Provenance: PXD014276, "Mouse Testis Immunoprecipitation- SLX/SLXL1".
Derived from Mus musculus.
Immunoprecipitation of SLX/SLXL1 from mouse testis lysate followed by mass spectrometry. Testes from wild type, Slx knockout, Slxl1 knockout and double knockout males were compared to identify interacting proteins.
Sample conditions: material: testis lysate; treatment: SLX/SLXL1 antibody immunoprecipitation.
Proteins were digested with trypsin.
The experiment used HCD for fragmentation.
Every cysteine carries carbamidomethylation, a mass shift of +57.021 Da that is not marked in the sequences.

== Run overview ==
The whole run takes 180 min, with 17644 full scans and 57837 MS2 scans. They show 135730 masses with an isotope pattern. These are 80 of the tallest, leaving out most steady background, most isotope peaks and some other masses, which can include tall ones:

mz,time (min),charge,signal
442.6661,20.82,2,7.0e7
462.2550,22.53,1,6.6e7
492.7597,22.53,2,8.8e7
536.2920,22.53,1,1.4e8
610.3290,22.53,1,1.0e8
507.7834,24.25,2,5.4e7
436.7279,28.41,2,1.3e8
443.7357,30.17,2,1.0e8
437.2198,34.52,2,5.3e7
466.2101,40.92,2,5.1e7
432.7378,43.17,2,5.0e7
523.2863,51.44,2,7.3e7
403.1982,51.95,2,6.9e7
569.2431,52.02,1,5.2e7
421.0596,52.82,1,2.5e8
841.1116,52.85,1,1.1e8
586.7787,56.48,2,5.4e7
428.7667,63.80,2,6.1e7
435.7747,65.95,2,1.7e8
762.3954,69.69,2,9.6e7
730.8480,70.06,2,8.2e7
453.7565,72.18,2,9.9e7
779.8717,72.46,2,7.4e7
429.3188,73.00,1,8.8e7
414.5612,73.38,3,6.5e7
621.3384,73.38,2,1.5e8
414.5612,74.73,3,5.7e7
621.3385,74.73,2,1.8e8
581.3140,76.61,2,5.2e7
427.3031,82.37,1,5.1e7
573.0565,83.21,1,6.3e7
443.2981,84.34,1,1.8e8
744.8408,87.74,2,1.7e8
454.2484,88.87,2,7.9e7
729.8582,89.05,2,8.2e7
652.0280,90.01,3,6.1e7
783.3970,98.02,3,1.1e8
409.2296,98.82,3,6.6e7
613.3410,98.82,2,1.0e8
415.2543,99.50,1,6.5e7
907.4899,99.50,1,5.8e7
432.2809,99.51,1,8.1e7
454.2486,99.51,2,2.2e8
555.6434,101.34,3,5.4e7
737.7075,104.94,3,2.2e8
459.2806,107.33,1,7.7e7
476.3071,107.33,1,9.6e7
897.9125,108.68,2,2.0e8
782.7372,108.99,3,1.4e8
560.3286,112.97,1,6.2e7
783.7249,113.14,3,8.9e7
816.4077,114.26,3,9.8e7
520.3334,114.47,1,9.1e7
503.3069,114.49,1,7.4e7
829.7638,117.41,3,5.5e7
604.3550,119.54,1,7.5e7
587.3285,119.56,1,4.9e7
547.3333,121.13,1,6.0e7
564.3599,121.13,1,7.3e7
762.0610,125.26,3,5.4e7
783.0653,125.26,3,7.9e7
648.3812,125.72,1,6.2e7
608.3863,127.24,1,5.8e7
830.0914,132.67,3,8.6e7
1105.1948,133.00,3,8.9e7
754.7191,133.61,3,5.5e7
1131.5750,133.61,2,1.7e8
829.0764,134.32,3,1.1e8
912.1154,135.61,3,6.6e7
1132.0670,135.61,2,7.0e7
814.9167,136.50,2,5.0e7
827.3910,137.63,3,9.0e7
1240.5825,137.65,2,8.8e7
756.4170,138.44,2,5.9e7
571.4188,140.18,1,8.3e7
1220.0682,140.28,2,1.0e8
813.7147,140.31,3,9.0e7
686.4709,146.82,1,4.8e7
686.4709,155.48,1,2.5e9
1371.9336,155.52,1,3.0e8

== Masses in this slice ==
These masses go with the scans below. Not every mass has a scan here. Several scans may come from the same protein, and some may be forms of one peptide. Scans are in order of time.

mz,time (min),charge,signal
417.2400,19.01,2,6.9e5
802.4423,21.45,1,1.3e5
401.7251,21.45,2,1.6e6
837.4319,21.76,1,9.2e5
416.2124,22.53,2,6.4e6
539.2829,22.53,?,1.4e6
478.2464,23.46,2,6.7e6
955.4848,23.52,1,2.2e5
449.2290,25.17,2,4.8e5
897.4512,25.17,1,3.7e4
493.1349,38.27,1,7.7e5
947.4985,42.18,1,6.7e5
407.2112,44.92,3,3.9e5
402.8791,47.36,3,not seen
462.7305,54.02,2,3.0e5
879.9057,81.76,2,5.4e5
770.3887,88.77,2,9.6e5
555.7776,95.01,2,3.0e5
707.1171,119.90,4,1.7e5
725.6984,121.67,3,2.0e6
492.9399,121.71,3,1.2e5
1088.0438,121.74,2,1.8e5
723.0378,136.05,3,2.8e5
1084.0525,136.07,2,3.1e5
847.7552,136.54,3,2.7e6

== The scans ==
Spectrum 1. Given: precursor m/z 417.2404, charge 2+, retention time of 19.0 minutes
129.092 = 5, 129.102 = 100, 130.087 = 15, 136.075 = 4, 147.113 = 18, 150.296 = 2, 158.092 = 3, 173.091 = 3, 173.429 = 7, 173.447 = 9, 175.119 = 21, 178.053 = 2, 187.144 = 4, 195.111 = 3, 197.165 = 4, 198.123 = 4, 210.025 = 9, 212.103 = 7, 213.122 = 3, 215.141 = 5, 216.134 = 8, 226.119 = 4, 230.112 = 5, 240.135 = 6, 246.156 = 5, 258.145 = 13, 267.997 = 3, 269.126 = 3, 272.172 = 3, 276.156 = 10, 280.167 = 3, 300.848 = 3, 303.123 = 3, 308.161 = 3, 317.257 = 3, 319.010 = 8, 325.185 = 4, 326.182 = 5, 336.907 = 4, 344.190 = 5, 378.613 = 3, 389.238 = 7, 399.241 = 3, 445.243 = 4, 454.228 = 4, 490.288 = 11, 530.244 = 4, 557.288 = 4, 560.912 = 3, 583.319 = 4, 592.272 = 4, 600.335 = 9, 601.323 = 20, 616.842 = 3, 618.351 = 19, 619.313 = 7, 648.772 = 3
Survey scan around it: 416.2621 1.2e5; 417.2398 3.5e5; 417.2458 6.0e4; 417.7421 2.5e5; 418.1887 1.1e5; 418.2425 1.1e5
Peak assignments:
y1 +K 147.113
y2 +E 276.156
y3 +L 389.238
y4 +T 490.288
y5 +Q 618.351
b2 +SK 216.134
b3 +Q 344.190
b4 +T 445.243
y1-18 129.102
y1-17 130.087
y2-18 258.145
y5-18 600.335
y5-17 601.323
b2-18 198.123
b3-18 326.182
Rank 1: SKQTLEK (confident, 99%)
From: Myosin-11 (Myh11, O08638)

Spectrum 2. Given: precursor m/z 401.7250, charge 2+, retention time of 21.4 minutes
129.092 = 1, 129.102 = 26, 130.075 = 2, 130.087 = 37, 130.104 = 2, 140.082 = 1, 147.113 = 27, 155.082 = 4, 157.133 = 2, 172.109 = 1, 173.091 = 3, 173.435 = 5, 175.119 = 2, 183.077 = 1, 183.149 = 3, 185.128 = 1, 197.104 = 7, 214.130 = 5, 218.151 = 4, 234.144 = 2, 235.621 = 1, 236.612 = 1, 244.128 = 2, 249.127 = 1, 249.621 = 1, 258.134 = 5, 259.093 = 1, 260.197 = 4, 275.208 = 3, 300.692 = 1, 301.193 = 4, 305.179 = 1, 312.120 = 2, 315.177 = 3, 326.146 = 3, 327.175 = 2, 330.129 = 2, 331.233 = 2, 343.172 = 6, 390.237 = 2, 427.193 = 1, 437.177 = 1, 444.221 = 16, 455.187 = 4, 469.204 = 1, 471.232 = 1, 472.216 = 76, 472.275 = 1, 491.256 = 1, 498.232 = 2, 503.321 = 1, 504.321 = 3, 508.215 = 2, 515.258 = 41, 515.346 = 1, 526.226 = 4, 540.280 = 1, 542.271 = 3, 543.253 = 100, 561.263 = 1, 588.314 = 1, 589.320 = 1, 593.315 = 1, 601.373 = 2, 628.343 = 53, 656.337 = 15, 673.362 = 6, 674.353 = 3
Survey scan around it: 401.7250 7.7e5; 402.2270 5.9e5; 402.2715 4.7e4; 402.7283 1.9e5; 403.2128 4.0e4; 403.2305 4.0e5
Peak assignments:
y1 +K 147.113
y2 +I 260.197
y3 +A 331.233
y5 +EE 589.320
b2 +GR 214.130
b3 +E 343.172
b4 +E 472.216
b4(2+) 236.612
b5 +A 543.253
b6 +I 656.337
y1-18 129.102
y1-17 130.087
b2-17 197.104
b3-17 326.146
b4-17 455.187
b5-17 526.226
a3 315.177
a4 444.221
a5 515.258
a6 628.343
internal AI-28 157.133
internal AI 185.128
internal EE 259.093
internal EEA-18 312.120
internal EEA 330.129
y1-18 M+1 130.104
Rank 1: GREEAIK (confident, 99%)
From: Myosin-11 (Myh11, O08638)

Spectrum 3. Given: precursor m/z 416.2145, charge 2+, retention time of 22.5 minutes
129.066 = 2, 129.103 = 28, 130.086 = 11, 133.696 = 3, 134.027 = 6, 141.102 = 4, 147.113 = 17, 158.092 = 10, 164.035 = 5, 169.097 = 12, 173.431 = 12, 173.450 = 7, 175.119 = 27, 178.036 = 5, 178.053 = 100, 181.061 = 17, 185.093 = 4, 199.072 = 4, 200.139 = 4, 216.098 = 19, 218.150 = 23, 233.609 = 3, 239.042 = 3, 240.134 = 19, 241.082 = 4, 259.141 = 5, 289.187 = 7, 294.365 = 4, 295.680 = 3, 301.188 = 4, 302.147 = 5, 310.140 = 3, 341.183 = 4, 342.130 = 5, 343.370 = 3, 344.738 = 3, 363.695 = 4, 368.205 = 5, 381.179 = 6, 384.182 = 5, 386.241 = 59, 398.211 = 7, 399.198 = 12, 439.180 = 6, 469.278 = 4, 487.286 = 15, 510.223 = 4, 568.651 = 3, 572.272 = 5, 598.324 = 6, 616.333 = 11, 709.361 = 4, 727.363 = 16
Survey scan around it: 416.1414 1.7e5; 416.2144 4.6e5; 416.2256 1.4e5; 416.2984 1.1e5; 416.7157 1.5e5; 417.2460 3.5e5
Peak assignments:
y1 +K 147.113
y2 +A 218.150
y3 +A 289.187
y4 +P 386.241
y5 +T 487.286
y6 +E 616.333
b2 +SQ 216.098
y1-18 129.103
y1-17 130.086
y2-18 200.139
y5-18 469.278
y6-18 598.324
y7-17 727.363
y7-18(2+) 363.695
b2-17 199.072
internal PAA 240.134
internal TPAA 341.183
Rank 1: SQETPAAK (confident, 99%)
From: U1 small nuclear ribonucleoprotein A (Snrpa, Q62189)

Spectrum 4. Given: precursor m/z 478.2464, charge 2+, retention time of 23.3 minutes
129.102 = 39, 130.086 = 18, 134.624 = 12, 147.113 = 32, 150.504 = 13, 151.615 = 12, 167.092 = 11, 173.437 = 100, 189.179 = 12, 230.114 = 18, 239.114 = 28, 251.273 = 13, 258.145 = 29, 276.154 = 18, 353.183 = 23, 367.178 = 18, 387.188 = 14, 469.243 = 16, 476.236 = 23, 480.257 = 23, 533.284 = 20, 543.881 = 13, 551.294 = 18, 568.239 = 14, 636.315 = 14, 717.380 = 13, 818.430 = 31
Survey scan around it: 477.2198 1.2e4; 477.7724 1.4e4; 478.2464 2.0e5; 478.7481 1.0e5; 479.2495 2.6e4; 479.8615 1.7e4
Peak assignments:
y1 +K 147.113
y2 +E 276.154
y4 +AE 476.236
y6 +QL 717.380
y7 +T 818.430
b2 +HT 239.114
b3 +Q 367.178
b4 +L 480.257
b5 +A 551.294
y1-18 129.102
y1-17 130.086
y2-18 258.145
y3-18 387.188
b5-18 533.284
parent-18(2+) 469.243
internal TQ 230.114
Rank 1: HTQLAEEK (confident, 99%)
From: Myosin-11 (Myh11, O08638)

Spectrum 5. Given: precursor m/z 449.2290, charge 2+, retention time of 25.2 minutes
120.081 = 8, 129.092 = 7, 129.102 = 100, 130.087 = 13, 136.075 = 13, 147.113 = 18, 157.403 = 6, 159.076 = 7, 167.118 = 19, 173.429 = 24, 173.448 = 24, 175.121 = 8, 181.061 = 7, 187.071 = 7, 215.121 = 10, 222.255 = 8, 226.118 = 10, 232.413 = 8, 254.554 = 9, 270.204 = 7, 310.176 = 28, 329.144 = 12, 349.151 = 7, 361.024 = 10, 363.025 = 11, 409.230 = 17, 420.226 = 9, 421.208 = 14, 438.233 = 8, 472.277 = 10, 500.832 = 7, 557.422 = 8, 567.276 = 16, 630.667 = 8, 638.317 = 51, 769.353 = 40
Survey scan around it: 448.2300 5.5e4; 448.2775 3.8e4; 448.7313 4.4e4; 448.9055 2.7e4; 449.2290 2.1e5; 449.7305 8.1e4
Peak assignments:
y1 +K 147.113
y2 +Y 310.176
y3 +Q 438.233
y4 +E 567.276
y5 +A 638.317
y6 +M 769.353
y1-18 129.102
y1-17 130.087
y3-18 420.226
y3-17 421.208
internal AEQ 329.144
immonium Y 136.075
Rank 1: KMAEQYK (confident, 99%)
From: Myosin-11 (Myh11, O08638)

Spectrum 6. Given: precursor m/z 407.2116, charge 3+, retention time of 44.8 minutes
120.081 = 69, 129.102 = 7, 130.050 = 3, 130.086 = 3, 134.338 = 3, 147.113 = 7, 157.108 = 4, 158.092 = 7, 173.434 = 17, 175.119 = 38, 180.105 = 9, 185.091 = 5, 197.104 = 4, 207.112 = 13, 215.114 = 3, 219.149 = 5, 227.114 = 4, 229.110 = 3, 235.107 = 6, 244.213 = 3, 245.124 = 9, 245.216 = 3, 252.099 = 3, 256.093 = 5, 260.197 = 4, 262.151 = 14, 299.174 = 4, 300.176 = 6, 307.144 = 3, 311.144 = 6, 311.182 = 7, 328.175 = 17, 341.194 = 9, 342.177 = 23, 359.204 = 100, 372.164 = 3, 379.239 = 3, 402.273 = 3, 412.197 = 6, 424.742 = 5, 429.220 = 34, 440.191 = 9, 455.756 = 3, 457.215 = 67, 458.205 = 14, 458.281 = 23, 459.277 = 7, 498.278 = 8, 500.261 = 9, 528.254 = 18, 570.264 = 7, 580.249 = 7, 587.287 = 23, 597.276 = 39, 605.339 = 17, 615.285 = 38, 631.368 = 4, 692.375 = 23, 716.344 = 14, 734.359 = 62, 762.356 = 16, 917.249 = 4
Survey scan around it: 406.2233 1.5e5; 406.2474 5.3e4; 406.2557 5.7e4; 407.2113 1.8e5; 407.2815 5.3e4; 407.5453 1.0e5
Peak assignments:
y1 +R 175.119
y2 +S 262.151
y3 +P 359.204
y3(2+) 180.105
y4 +V 458.281
y5 +F 605.339
y6 +S 692.375
b3 +RGN 328.175
b4 +E 457.215
b4(2+) 229.110
b5 +A 528.254
b6 +S 615.285
b7 +F 762.356
y1-18 157.108
y1-17 158.092
y2-17 245.124
y3-18 341.194
y3-17 342.177
b2-17 197.104
b3-17 311.144
b4-17 440.191
b6-18 597.276
a3 300.176
a4 429.220
a5 500.261
a6 587.287
a7 734.359
internal PS 185.091
internal SF-28 207.112
internal SF 235.107
immonium F 120.081
Rank 1: RGNEASFVPSR (confident, 99%)
From: Myosin-11 (Myh11, O08638)

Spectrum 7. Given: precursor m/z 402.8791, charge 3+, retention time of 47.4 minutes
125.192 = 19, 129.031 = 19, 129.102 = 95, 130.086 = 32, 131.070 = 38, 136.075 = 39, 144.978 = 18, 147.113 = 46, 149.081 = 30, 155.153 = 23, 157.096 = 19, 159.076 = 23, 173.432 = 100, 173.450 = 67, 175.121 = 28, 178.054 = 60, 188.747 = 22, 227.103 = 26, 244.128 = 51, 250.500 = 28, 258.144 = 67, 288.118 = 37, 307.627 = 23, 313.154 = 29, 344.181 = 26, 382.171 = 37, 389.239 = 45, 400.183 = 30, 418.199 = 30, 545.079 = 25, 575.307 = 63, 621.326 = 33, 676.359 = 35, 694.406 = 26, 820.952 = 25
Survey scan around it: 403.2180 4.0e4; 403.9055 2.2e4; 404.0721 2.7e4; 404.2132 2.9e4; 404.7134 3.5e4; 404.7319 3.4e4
Peak assignments:
y1 +K 147.113
y3 +LE 389.239
y5 +GE 575.307
y6 +T 676.359
b2 +KD 244.128
b4 +SS 418.199
y1-18 129.102
y1-17 130.086
y2-18 258.144
b2-17 227.103
b3-18 313.154
b4-18 400.183
internal TGE 288.118
Rank 1: KDSSITGELEK (confident, 99%)
From: Myosin-11 (Myh11, O08638)

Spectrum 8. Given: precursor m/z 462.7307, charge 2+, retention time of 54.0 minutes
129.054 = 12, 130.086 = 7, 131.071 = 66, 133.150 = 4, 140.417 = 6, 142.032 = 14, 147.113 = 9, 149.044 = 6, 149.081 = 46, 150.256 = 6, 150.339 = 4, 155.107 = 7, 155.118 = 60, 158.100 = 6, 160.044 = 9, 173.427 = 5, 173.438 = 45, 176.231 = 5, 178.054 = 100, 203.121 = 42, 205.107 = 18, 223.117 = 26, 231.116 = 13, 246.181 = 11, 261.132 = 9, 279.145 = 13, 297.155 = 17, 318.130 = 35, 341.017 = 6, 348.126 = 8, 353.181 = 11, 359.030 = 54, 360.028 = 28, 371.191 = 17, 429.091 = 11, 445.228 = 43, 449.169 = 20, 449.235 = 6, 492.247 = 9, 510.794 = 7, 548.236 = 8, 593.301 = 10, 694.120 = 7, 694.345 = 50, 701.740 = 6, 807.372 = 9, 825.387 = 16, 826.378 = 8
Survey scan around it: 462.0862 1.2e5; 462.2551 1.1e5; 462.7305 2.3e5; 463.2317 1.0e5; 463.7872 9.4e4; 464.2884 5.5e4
Peak assignments:
y1 +K 147.113
y2 +V 246.181
y4 +DM 492.247
y5 +T 593.301
y5(2+) 297.155
y6 +T 694.345
y7 +M 825.387
b2 +VM 231.116
b5 +TTD 548.236
y1-17 130.086
y7-18 807.372
a2 203.121
internal TTD 318.130
internal MTTD 449.169
Rank 1: VMTTDMVK (confident, 99%)
From: Testicular spindle-associated protein SHCBP1L (Shcbp1l, Q3TTP0)

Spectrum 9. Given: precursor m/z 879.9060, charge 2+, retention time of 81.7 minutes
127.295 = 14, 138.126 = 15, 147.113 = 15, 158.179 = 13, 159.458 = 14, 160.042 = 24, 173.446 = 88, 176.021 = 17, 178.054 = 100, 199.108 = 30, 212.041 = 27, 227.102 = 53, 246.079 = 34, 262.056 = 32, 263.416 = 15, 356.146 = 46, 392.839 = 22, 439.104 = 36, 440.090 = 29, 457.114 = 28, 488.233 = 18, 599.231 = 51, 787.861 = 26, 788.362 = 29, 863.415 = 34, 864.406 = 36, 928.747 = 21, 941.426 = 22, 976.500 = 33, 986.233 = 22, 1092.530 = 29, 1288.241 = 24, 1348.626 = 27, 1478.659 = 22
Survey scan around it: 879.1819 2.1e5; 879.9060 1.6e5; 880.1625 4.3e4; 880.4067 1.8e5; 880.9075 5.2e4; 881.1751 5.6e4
Peak assignments:
y1 +K 147.113
y7 863.415
y8 +L 976.500
y11 +EQD 1348.626
y13(2+) +PE 787.861
y4-17 488.233
y13(2+) M+1 788.362
Rank 1: [+42.0106]-AAPEEQDLTQEQTEK (fairly confident, 90%)
From: FAS-associated factor 2 (Faf2, Q3TDN2)

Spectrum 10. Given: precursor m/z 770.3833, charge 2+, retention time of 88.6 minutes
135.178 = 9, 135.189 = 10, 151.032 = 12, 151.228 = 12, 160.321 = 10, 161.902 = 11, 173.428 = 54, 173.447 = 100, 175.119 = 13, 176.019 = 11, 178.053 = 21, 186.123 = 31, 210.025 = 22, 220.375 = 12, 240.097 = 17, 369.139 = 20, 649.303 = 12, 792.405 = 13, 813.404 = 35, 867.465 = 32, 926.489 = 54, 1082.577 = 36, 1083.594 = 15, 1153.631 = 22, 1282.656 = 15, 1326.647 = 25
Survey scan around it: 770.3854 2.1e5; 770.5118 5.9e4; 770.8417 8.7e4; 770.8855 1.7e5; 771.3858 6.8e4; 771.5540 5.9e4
Peak assignments:
y1 +R 175.119
y7 813.404
y8 +L 926.489
y10 +GV 1082.577
y12 +EA 1282.656
b2-18 240.097
b3-18 369.139
Rank 1: EQEAGVLAMDALHR (fairly confident, 90%)
From: B-TFIID TATA-box binding protein associated factor 1 (Btaf1, E9QAE3)

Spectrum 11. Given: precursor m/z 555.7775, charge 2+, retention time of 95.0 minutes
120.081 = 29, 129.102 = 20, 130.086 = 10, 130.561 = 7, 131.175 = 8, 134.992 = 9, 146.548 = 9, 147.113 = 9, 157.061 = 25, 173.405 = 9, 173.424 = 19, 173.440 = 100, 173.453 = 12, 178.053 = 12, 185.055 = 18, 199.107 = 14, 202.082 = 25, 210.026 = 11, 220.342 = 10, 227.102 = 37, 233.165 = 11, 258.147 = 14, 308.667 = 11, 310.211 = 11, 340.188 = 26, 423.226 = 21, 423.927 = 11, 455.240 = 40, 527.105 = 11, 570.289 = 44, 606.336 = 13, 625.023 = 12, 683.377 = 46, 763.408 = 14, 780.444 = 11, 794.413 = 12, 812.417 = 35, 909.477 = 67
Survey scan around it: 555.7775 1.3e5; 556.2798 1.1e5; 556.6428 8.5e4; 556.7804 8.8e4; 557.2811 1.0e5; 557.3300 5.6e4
Peak assignments:
y1 +K 147.113
y3 +FE 423.226
y4 +F 570.289
y5 +L 683.377
y6 +E 812.417
y7 +P 909.477
y7(2+) 455.240
b2 +SN 202.082
y1-18 129.102
y1-17 130.086
y2-18 258.147
y6-18 794.413
b2-17 185.055
internal PE-28 199.107
internal PE 227.102
internal PEL 340.188
immonium F 120.081
Rank 1: SNPELFFEK (confident, 99%)
From: Testicular spindle-associated protein SHCBP1L (Shcbp1l, Q3TTP0)

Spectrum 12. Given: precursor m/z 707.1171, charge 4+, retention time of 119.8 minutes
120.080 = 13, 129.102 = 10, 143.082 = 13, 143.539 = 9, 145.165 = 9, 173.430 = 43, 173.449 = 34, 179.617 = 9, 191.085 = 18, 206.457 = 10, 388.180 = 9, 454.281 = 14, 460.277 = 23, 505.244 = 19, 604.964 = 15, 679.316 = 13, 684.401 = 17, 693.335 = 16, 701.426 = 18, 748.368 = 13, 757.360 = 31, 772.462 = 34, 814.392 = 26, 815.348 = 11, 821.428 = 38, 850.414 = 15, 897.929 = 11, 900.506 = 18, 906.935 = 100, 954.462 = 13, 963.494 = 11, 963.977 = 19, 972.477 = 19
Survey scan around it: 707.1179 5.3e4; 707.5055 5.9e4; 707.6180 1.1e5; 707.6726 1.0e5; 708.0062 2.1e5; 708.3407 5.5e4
Peak assignments:
y4 460.277
y6 +QI 701.426
y7 +A 772.462
y8 +Q 900.506
b9 972.477
b12(2+) +FHE 693.335
b13(2+) +Q 757.360
b13(3+) 505.244
b16(2+) +IAD 906.935
b16(3+) 604.964
b17(2+) +L 963.494
y1-18 129.102
y6-17 684.401
b9-18 954.462
b13-18(2+) 748.368
b16-18(2+) 897.929
immonium F 120.080
Rank 1: RKLEGDASDFHEQIADLQAQIAELK (fairly confident, 90%)
From: Myosin-11 (Myh11, O08638)

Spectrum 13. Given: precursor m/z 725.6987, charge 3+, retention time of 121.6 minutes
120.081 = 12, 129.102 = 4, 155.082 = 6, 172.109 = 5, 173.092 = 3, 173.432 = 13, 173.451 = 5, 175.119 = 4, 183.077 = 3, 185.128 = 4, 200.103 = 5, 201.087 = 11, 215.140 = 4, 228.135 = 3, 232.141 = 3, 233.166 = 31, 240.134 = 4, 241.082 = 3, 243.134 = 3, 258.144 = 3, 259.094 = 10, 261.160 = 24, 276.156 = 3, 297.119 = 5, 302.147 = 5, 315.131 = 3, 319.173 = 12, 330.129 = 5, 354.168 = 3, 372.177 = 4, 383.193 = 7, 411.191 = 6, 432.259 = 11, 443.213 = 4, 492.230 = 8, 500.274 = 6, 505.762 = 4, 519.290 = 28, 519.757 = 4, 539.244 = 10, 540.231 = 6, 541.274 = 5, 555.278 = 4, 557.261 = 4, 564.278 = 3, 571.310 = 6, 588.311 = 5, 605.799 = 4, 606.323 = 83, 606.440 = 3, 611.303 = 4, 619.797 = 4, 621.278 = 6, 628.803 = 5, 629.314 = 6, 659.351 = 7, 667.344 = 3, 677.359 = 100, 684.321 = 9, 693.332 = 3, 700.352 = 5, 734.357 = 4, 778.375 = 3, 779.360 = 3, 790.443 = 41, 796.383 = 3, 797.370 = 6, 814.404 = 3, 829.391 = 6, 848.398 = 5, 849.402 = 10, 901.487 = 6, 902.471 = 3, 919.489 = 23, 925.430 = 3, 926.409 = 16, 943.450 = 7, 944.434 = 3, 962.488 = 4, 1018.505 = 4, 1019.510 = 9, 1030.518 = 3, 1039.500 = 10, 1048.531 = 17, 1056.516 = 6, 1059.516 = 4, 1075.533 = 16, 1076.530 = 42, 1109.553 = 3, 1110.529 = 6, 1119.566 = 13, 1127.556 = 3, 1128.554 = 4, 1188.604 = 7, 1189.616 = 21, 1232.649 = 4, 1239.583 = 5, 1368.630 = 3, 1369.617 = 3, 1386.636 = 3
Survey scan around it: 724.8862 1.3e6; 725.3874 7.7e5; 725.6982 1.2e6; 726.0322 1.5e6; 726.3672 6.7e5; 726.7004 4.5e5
Peak assignments:
y1 +R 175.119
y2 +G 232.141
y3 +S 319.173
y4 +L 432.259
y5 +S 519.290
y6 +S 606.323
y7 +A 677.359
y8 +L 790.443
y9 +E 919.489
y10 +E 1048.531
y11 +A 1119.566
y12 +L 1232.649
b2 +QA 200.103
b3 +D 315.131
b5 +LE 557.261
b7 +KE 814.404
b8 +E 943.450
b9 +L 1056.516
b10 +A 1127.556
b10(2+) 564.278
b11(2+) +E 628.803
b12(2+) +E 693.332
y3-17 302.147
y6-18 588.311
y7-18 659.351
y9-18 901.487
y9-17 902.471
y10-18 1030.518
b2-17 183.077
b3-18 297.119
b4-17 411.191
b5-18 539.244
b5-17 540.231
b6-18 667.344
b7-18 796.383
b7-17 797.370
b8-18 925.430
b8-17 926.409
b9-17 1039.500
b9-18(2+) 519.757
b10-18 1109.553
b10-17 1110.529
b10-18(2+) 555.278
b11-17 1239.583
b11-18(2+) 619.797
b12-17 1368.630
b12-18(2+) 684.321
a2 172.109
internal AE-28 173.092
internal LA 185.128
internal AE 201.087
internal LE-28 215.140
internal EK-18 240.134
internal EE-18 241.082
internal LE 243.134
internal EK 258.144
internal EE 259.094
internal AEE 330.129
internal EEL-18 354.168
internal EEL 372.177
internal EELA 443.213
internal LEKE 500.274
b10 M+1 1128.554
Rank 1: QADLEKEELAEELASSLSGR (confident, 99%)
From: Myosin-11 (Myh11, O08638)

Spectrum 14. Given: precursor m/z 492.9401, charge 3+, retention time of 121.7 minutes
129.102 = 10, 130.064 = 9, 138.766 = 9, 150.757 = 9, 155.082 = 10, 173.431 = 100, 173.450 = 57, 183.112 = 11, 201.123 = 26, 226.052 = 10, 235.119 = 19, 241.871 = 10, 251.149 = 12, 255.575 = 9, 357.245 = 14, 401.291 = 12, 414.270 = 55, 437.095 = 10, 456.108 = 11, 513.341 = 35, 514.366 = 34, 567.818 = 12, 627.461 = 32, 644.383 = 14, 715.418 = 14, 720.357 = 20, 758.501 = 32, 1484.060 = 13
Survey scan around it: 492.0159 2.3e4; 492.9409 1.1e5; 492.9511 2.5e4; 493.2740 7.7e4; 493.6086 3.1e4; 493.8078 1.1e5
Peak assignments:
y3 +PLK 357.245
y4 +G 414.270
y5 +V 513.341
y6 +M 644.383
y7 +A 715.418
y1-18 129.102
Rank 1: LPHLWDAMVGPLK (fairly confident, 90%)
From: B-TFIID TATA-box binding protein associated factor 1 (Btaf1, E9QAE3)

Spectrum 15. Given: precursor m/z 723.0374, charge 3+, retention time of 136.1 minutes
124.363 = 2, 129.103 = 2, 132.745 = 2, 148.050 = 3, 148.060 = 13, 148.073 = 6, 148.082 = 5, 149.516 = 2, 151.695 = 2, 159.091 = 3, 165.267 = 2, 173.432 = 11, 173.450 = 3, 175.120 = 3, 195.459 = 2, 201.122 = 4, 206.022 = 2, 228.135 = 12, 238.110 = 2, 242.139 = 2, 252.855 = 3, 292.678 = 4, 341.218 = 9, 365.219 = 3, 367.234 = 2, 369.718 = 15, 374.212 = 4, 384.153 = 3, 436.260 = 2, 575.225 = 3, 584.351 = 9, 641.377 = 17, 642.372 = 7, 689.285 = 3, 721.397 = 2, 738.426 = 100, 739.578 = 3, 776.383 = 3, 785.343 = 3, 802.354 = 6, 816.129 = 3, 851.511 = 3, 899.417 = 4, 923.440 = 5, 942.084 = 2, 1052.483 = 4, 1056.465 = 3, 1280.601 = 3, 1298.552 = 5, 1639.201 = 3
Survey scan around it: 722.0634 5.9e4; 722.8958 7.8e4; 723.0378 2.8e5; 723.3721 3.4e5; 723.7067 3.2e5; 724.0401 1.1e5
Peak assignments:
y1 +R 175.120
y3 +AQ 374.212
y5 +PI 584.351
y5(2+) 292.678
y6 +G 641.377
y7 +P 738.426
y7(2+) 369.718
y8 +I 851.511
b2 +IN 228.135
b3 +L 341.218
b6 +WCD 802.354
y7-17 721.397
internal IPGP 365.219
internal LWCD 575.225
immonium W 159.091
Rank 1: INLWCDIQDGTIPGPIAQR (confident, 99%)
From: Testicular spindle-associated protein SHCBP1L (Shcbp1l, Q3TTP0)

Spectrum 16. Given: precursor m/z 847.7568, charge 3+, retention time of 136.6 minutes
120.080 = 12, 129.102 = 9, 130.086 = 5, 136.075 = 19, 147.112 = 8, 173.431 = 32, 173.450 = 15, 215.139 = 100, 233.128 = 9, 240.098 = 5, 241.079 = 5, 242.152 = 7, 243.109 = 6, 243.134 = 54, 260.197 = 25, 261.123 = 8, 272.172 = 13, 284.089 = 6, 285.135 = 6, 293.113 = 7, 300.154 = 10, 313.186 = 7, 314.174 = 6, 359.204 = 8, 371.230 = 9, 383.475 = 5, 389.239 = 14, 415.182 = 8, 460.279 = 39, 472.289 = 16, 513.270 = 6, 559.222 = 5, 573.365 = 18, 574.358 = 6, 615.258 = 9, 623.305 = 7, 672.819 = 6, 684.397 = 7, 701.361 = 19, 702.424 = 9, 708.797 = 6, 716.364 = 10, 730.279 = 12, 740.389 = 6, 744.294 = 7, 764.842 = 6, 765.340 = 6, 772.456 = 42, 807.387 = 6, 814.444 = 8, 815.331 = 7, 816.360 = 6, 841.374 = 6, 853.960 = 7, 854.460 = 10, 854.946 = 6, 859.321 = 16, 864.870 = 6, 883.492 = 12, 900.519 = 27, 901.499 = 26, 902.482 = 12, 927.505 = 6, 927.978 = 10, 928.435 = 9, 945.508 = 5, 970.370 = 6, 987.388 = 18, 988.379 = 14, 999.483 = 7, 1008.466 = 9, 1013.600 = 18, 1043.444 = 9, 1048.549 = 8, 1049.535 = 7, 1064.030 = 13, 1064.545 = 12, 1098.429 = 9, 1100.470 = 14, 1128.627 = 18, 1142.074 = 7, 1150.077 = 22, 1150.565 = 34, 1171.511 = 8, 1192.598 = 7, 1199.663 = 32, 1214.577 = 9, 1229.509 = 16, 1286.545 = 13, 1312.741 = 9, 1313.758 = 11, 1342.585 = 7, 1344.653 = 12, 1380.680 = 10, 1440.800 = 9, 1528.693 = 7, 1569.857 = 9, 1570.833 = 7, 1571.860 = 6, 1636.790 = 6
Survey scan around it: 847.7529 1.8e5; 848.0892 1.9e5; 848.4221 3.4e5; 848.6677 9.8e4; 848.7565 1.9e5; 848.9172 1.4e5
Compared with scan 12, this peptide measures about 284.19 Da lighter. Recurring here: that scan's y4, y7 and y8. Shifted by that mass, divided by the ion's charge: scan 12's b13(2+) to 615.258 (b11(2+) here), b16(2+) to 764.842 (b14(2+) here).
Peak assignments:
y1 +K 147.112
y2 +L 260.197
y3 +E 389.239
y4 +A 460.279
y5 +I 573.365
y7 +AQ 772.456
y8 +Q 900.519
y9 +L 1013.600
y10 +D 1128.627
y11 +A 1199.663
y12 +I 1312.741
y13 +Q 1440.800
y14 +E 1569.857
y15(2+) +H 853.960
y16(2+) +F 927.505
y19(2+) +ASD 1064.030
y21(2+) +GD 1150.077
y22(2+) +E 1214.577
b2 +LE 243.134
b3 +G 300.154
b4 +D 415.182
b11 1229.509
b11(2+) 615.258
b12 +I 1342.585
b14(2+) +AD 764.842
y1-18 129.102
y1-17 130.086
y3-18 371.230
y6-17 684.397
y8-17 883.492
a2 215.139
internal QI 242.152
internal FH 285.135
internal QIA 313.186
internal IAE 314.174
immonium F 120.080
b14(2+) M+1 765.340
y15(2+) M+1 854.460
Rank 1: LEGDASDFHEQIADLQAQIAELK (confident, 99%)
From: Myosin-11 (Myh11, O08638)

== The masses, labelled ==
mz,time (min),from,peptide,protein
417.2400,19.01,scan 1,SKQTLEK,Myh11
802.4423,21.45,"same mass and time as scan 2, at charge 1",GREEAIK,Myh11
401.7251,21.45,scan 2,GREEAIK,Myh11
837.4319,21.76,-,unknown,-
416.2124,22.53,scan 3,SQETPAAK,Snrpa
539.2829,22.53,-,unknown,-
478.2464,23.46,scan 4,HTQLAEEK,Myh11
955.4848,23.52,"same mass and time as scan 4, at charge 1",HTQLAEEK,Myh11
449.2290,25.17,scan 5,KMAEQYK,Myh11
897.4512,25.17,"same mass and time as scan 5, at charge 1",KMAEQYK,Myh11
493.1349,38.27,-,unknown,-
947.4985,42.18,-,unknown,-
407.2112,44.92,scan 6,RGNEASFVPSR,Myh11
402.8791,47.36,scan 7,KDSSITGELEK,Myh11
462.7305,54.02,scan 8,VMTTDMVK,Shcbp1l
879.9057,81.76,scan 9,[+42.0106]-AAPEEQDLTQEQTEK,Faf2
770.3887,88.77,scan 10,EQEAGVLAMDALHR,Btaf1
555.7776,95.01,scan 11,SNPELFFEK,Shcbp1l
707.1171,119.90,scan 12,RKLEGDASDFHEQIADLQAQIAELK,Myh11
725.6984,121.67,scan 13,QADLEKEELAEELASSLSGR,Myh11
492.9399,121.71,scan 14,LPHLWDAMVGPLK,Btaf1
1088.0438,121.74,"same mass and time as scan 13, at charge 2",QADLEKEELAEELASSLSGR,Myh11
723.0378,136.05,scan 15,INLWCDIQDGTIPGPIAQR,Shcbp1l
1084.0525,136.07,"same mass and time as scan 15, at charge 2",INLWCDIQDGTIPGPIAQR,Shcbp1l
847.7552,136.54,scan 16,LEGDASDFHEQIADLQAQIAELK,Myh11

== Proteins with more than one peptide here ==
- Scans 1, 2, 4, 5, 6, 7, 12, 13 and 16: 9 peptides of Myosin-11 (Myh11, O08638). These scans cover residues 206-216, 882-889, 1058-1082, 1225-1231, 1639-1645, 1705-1724, 1863-1869 and 1930-1940 of its 1972 residues.
- Scans 8, 11 and 15: 3 peptides of Testicular spindle-associated protein SHCBP1L (Shcbp1l, Q3TTP0). These scans cover residues 149-157, 270-288 and 375-382 of its 639 residues.
- Scans 10 and 14: 2 peptides of B-TFIID TATA-box binding protein associated factor 1 (Btaf1, E9QAE3). These scans cover residues 1045-1057 and 1480-1493 of its 1848 residues.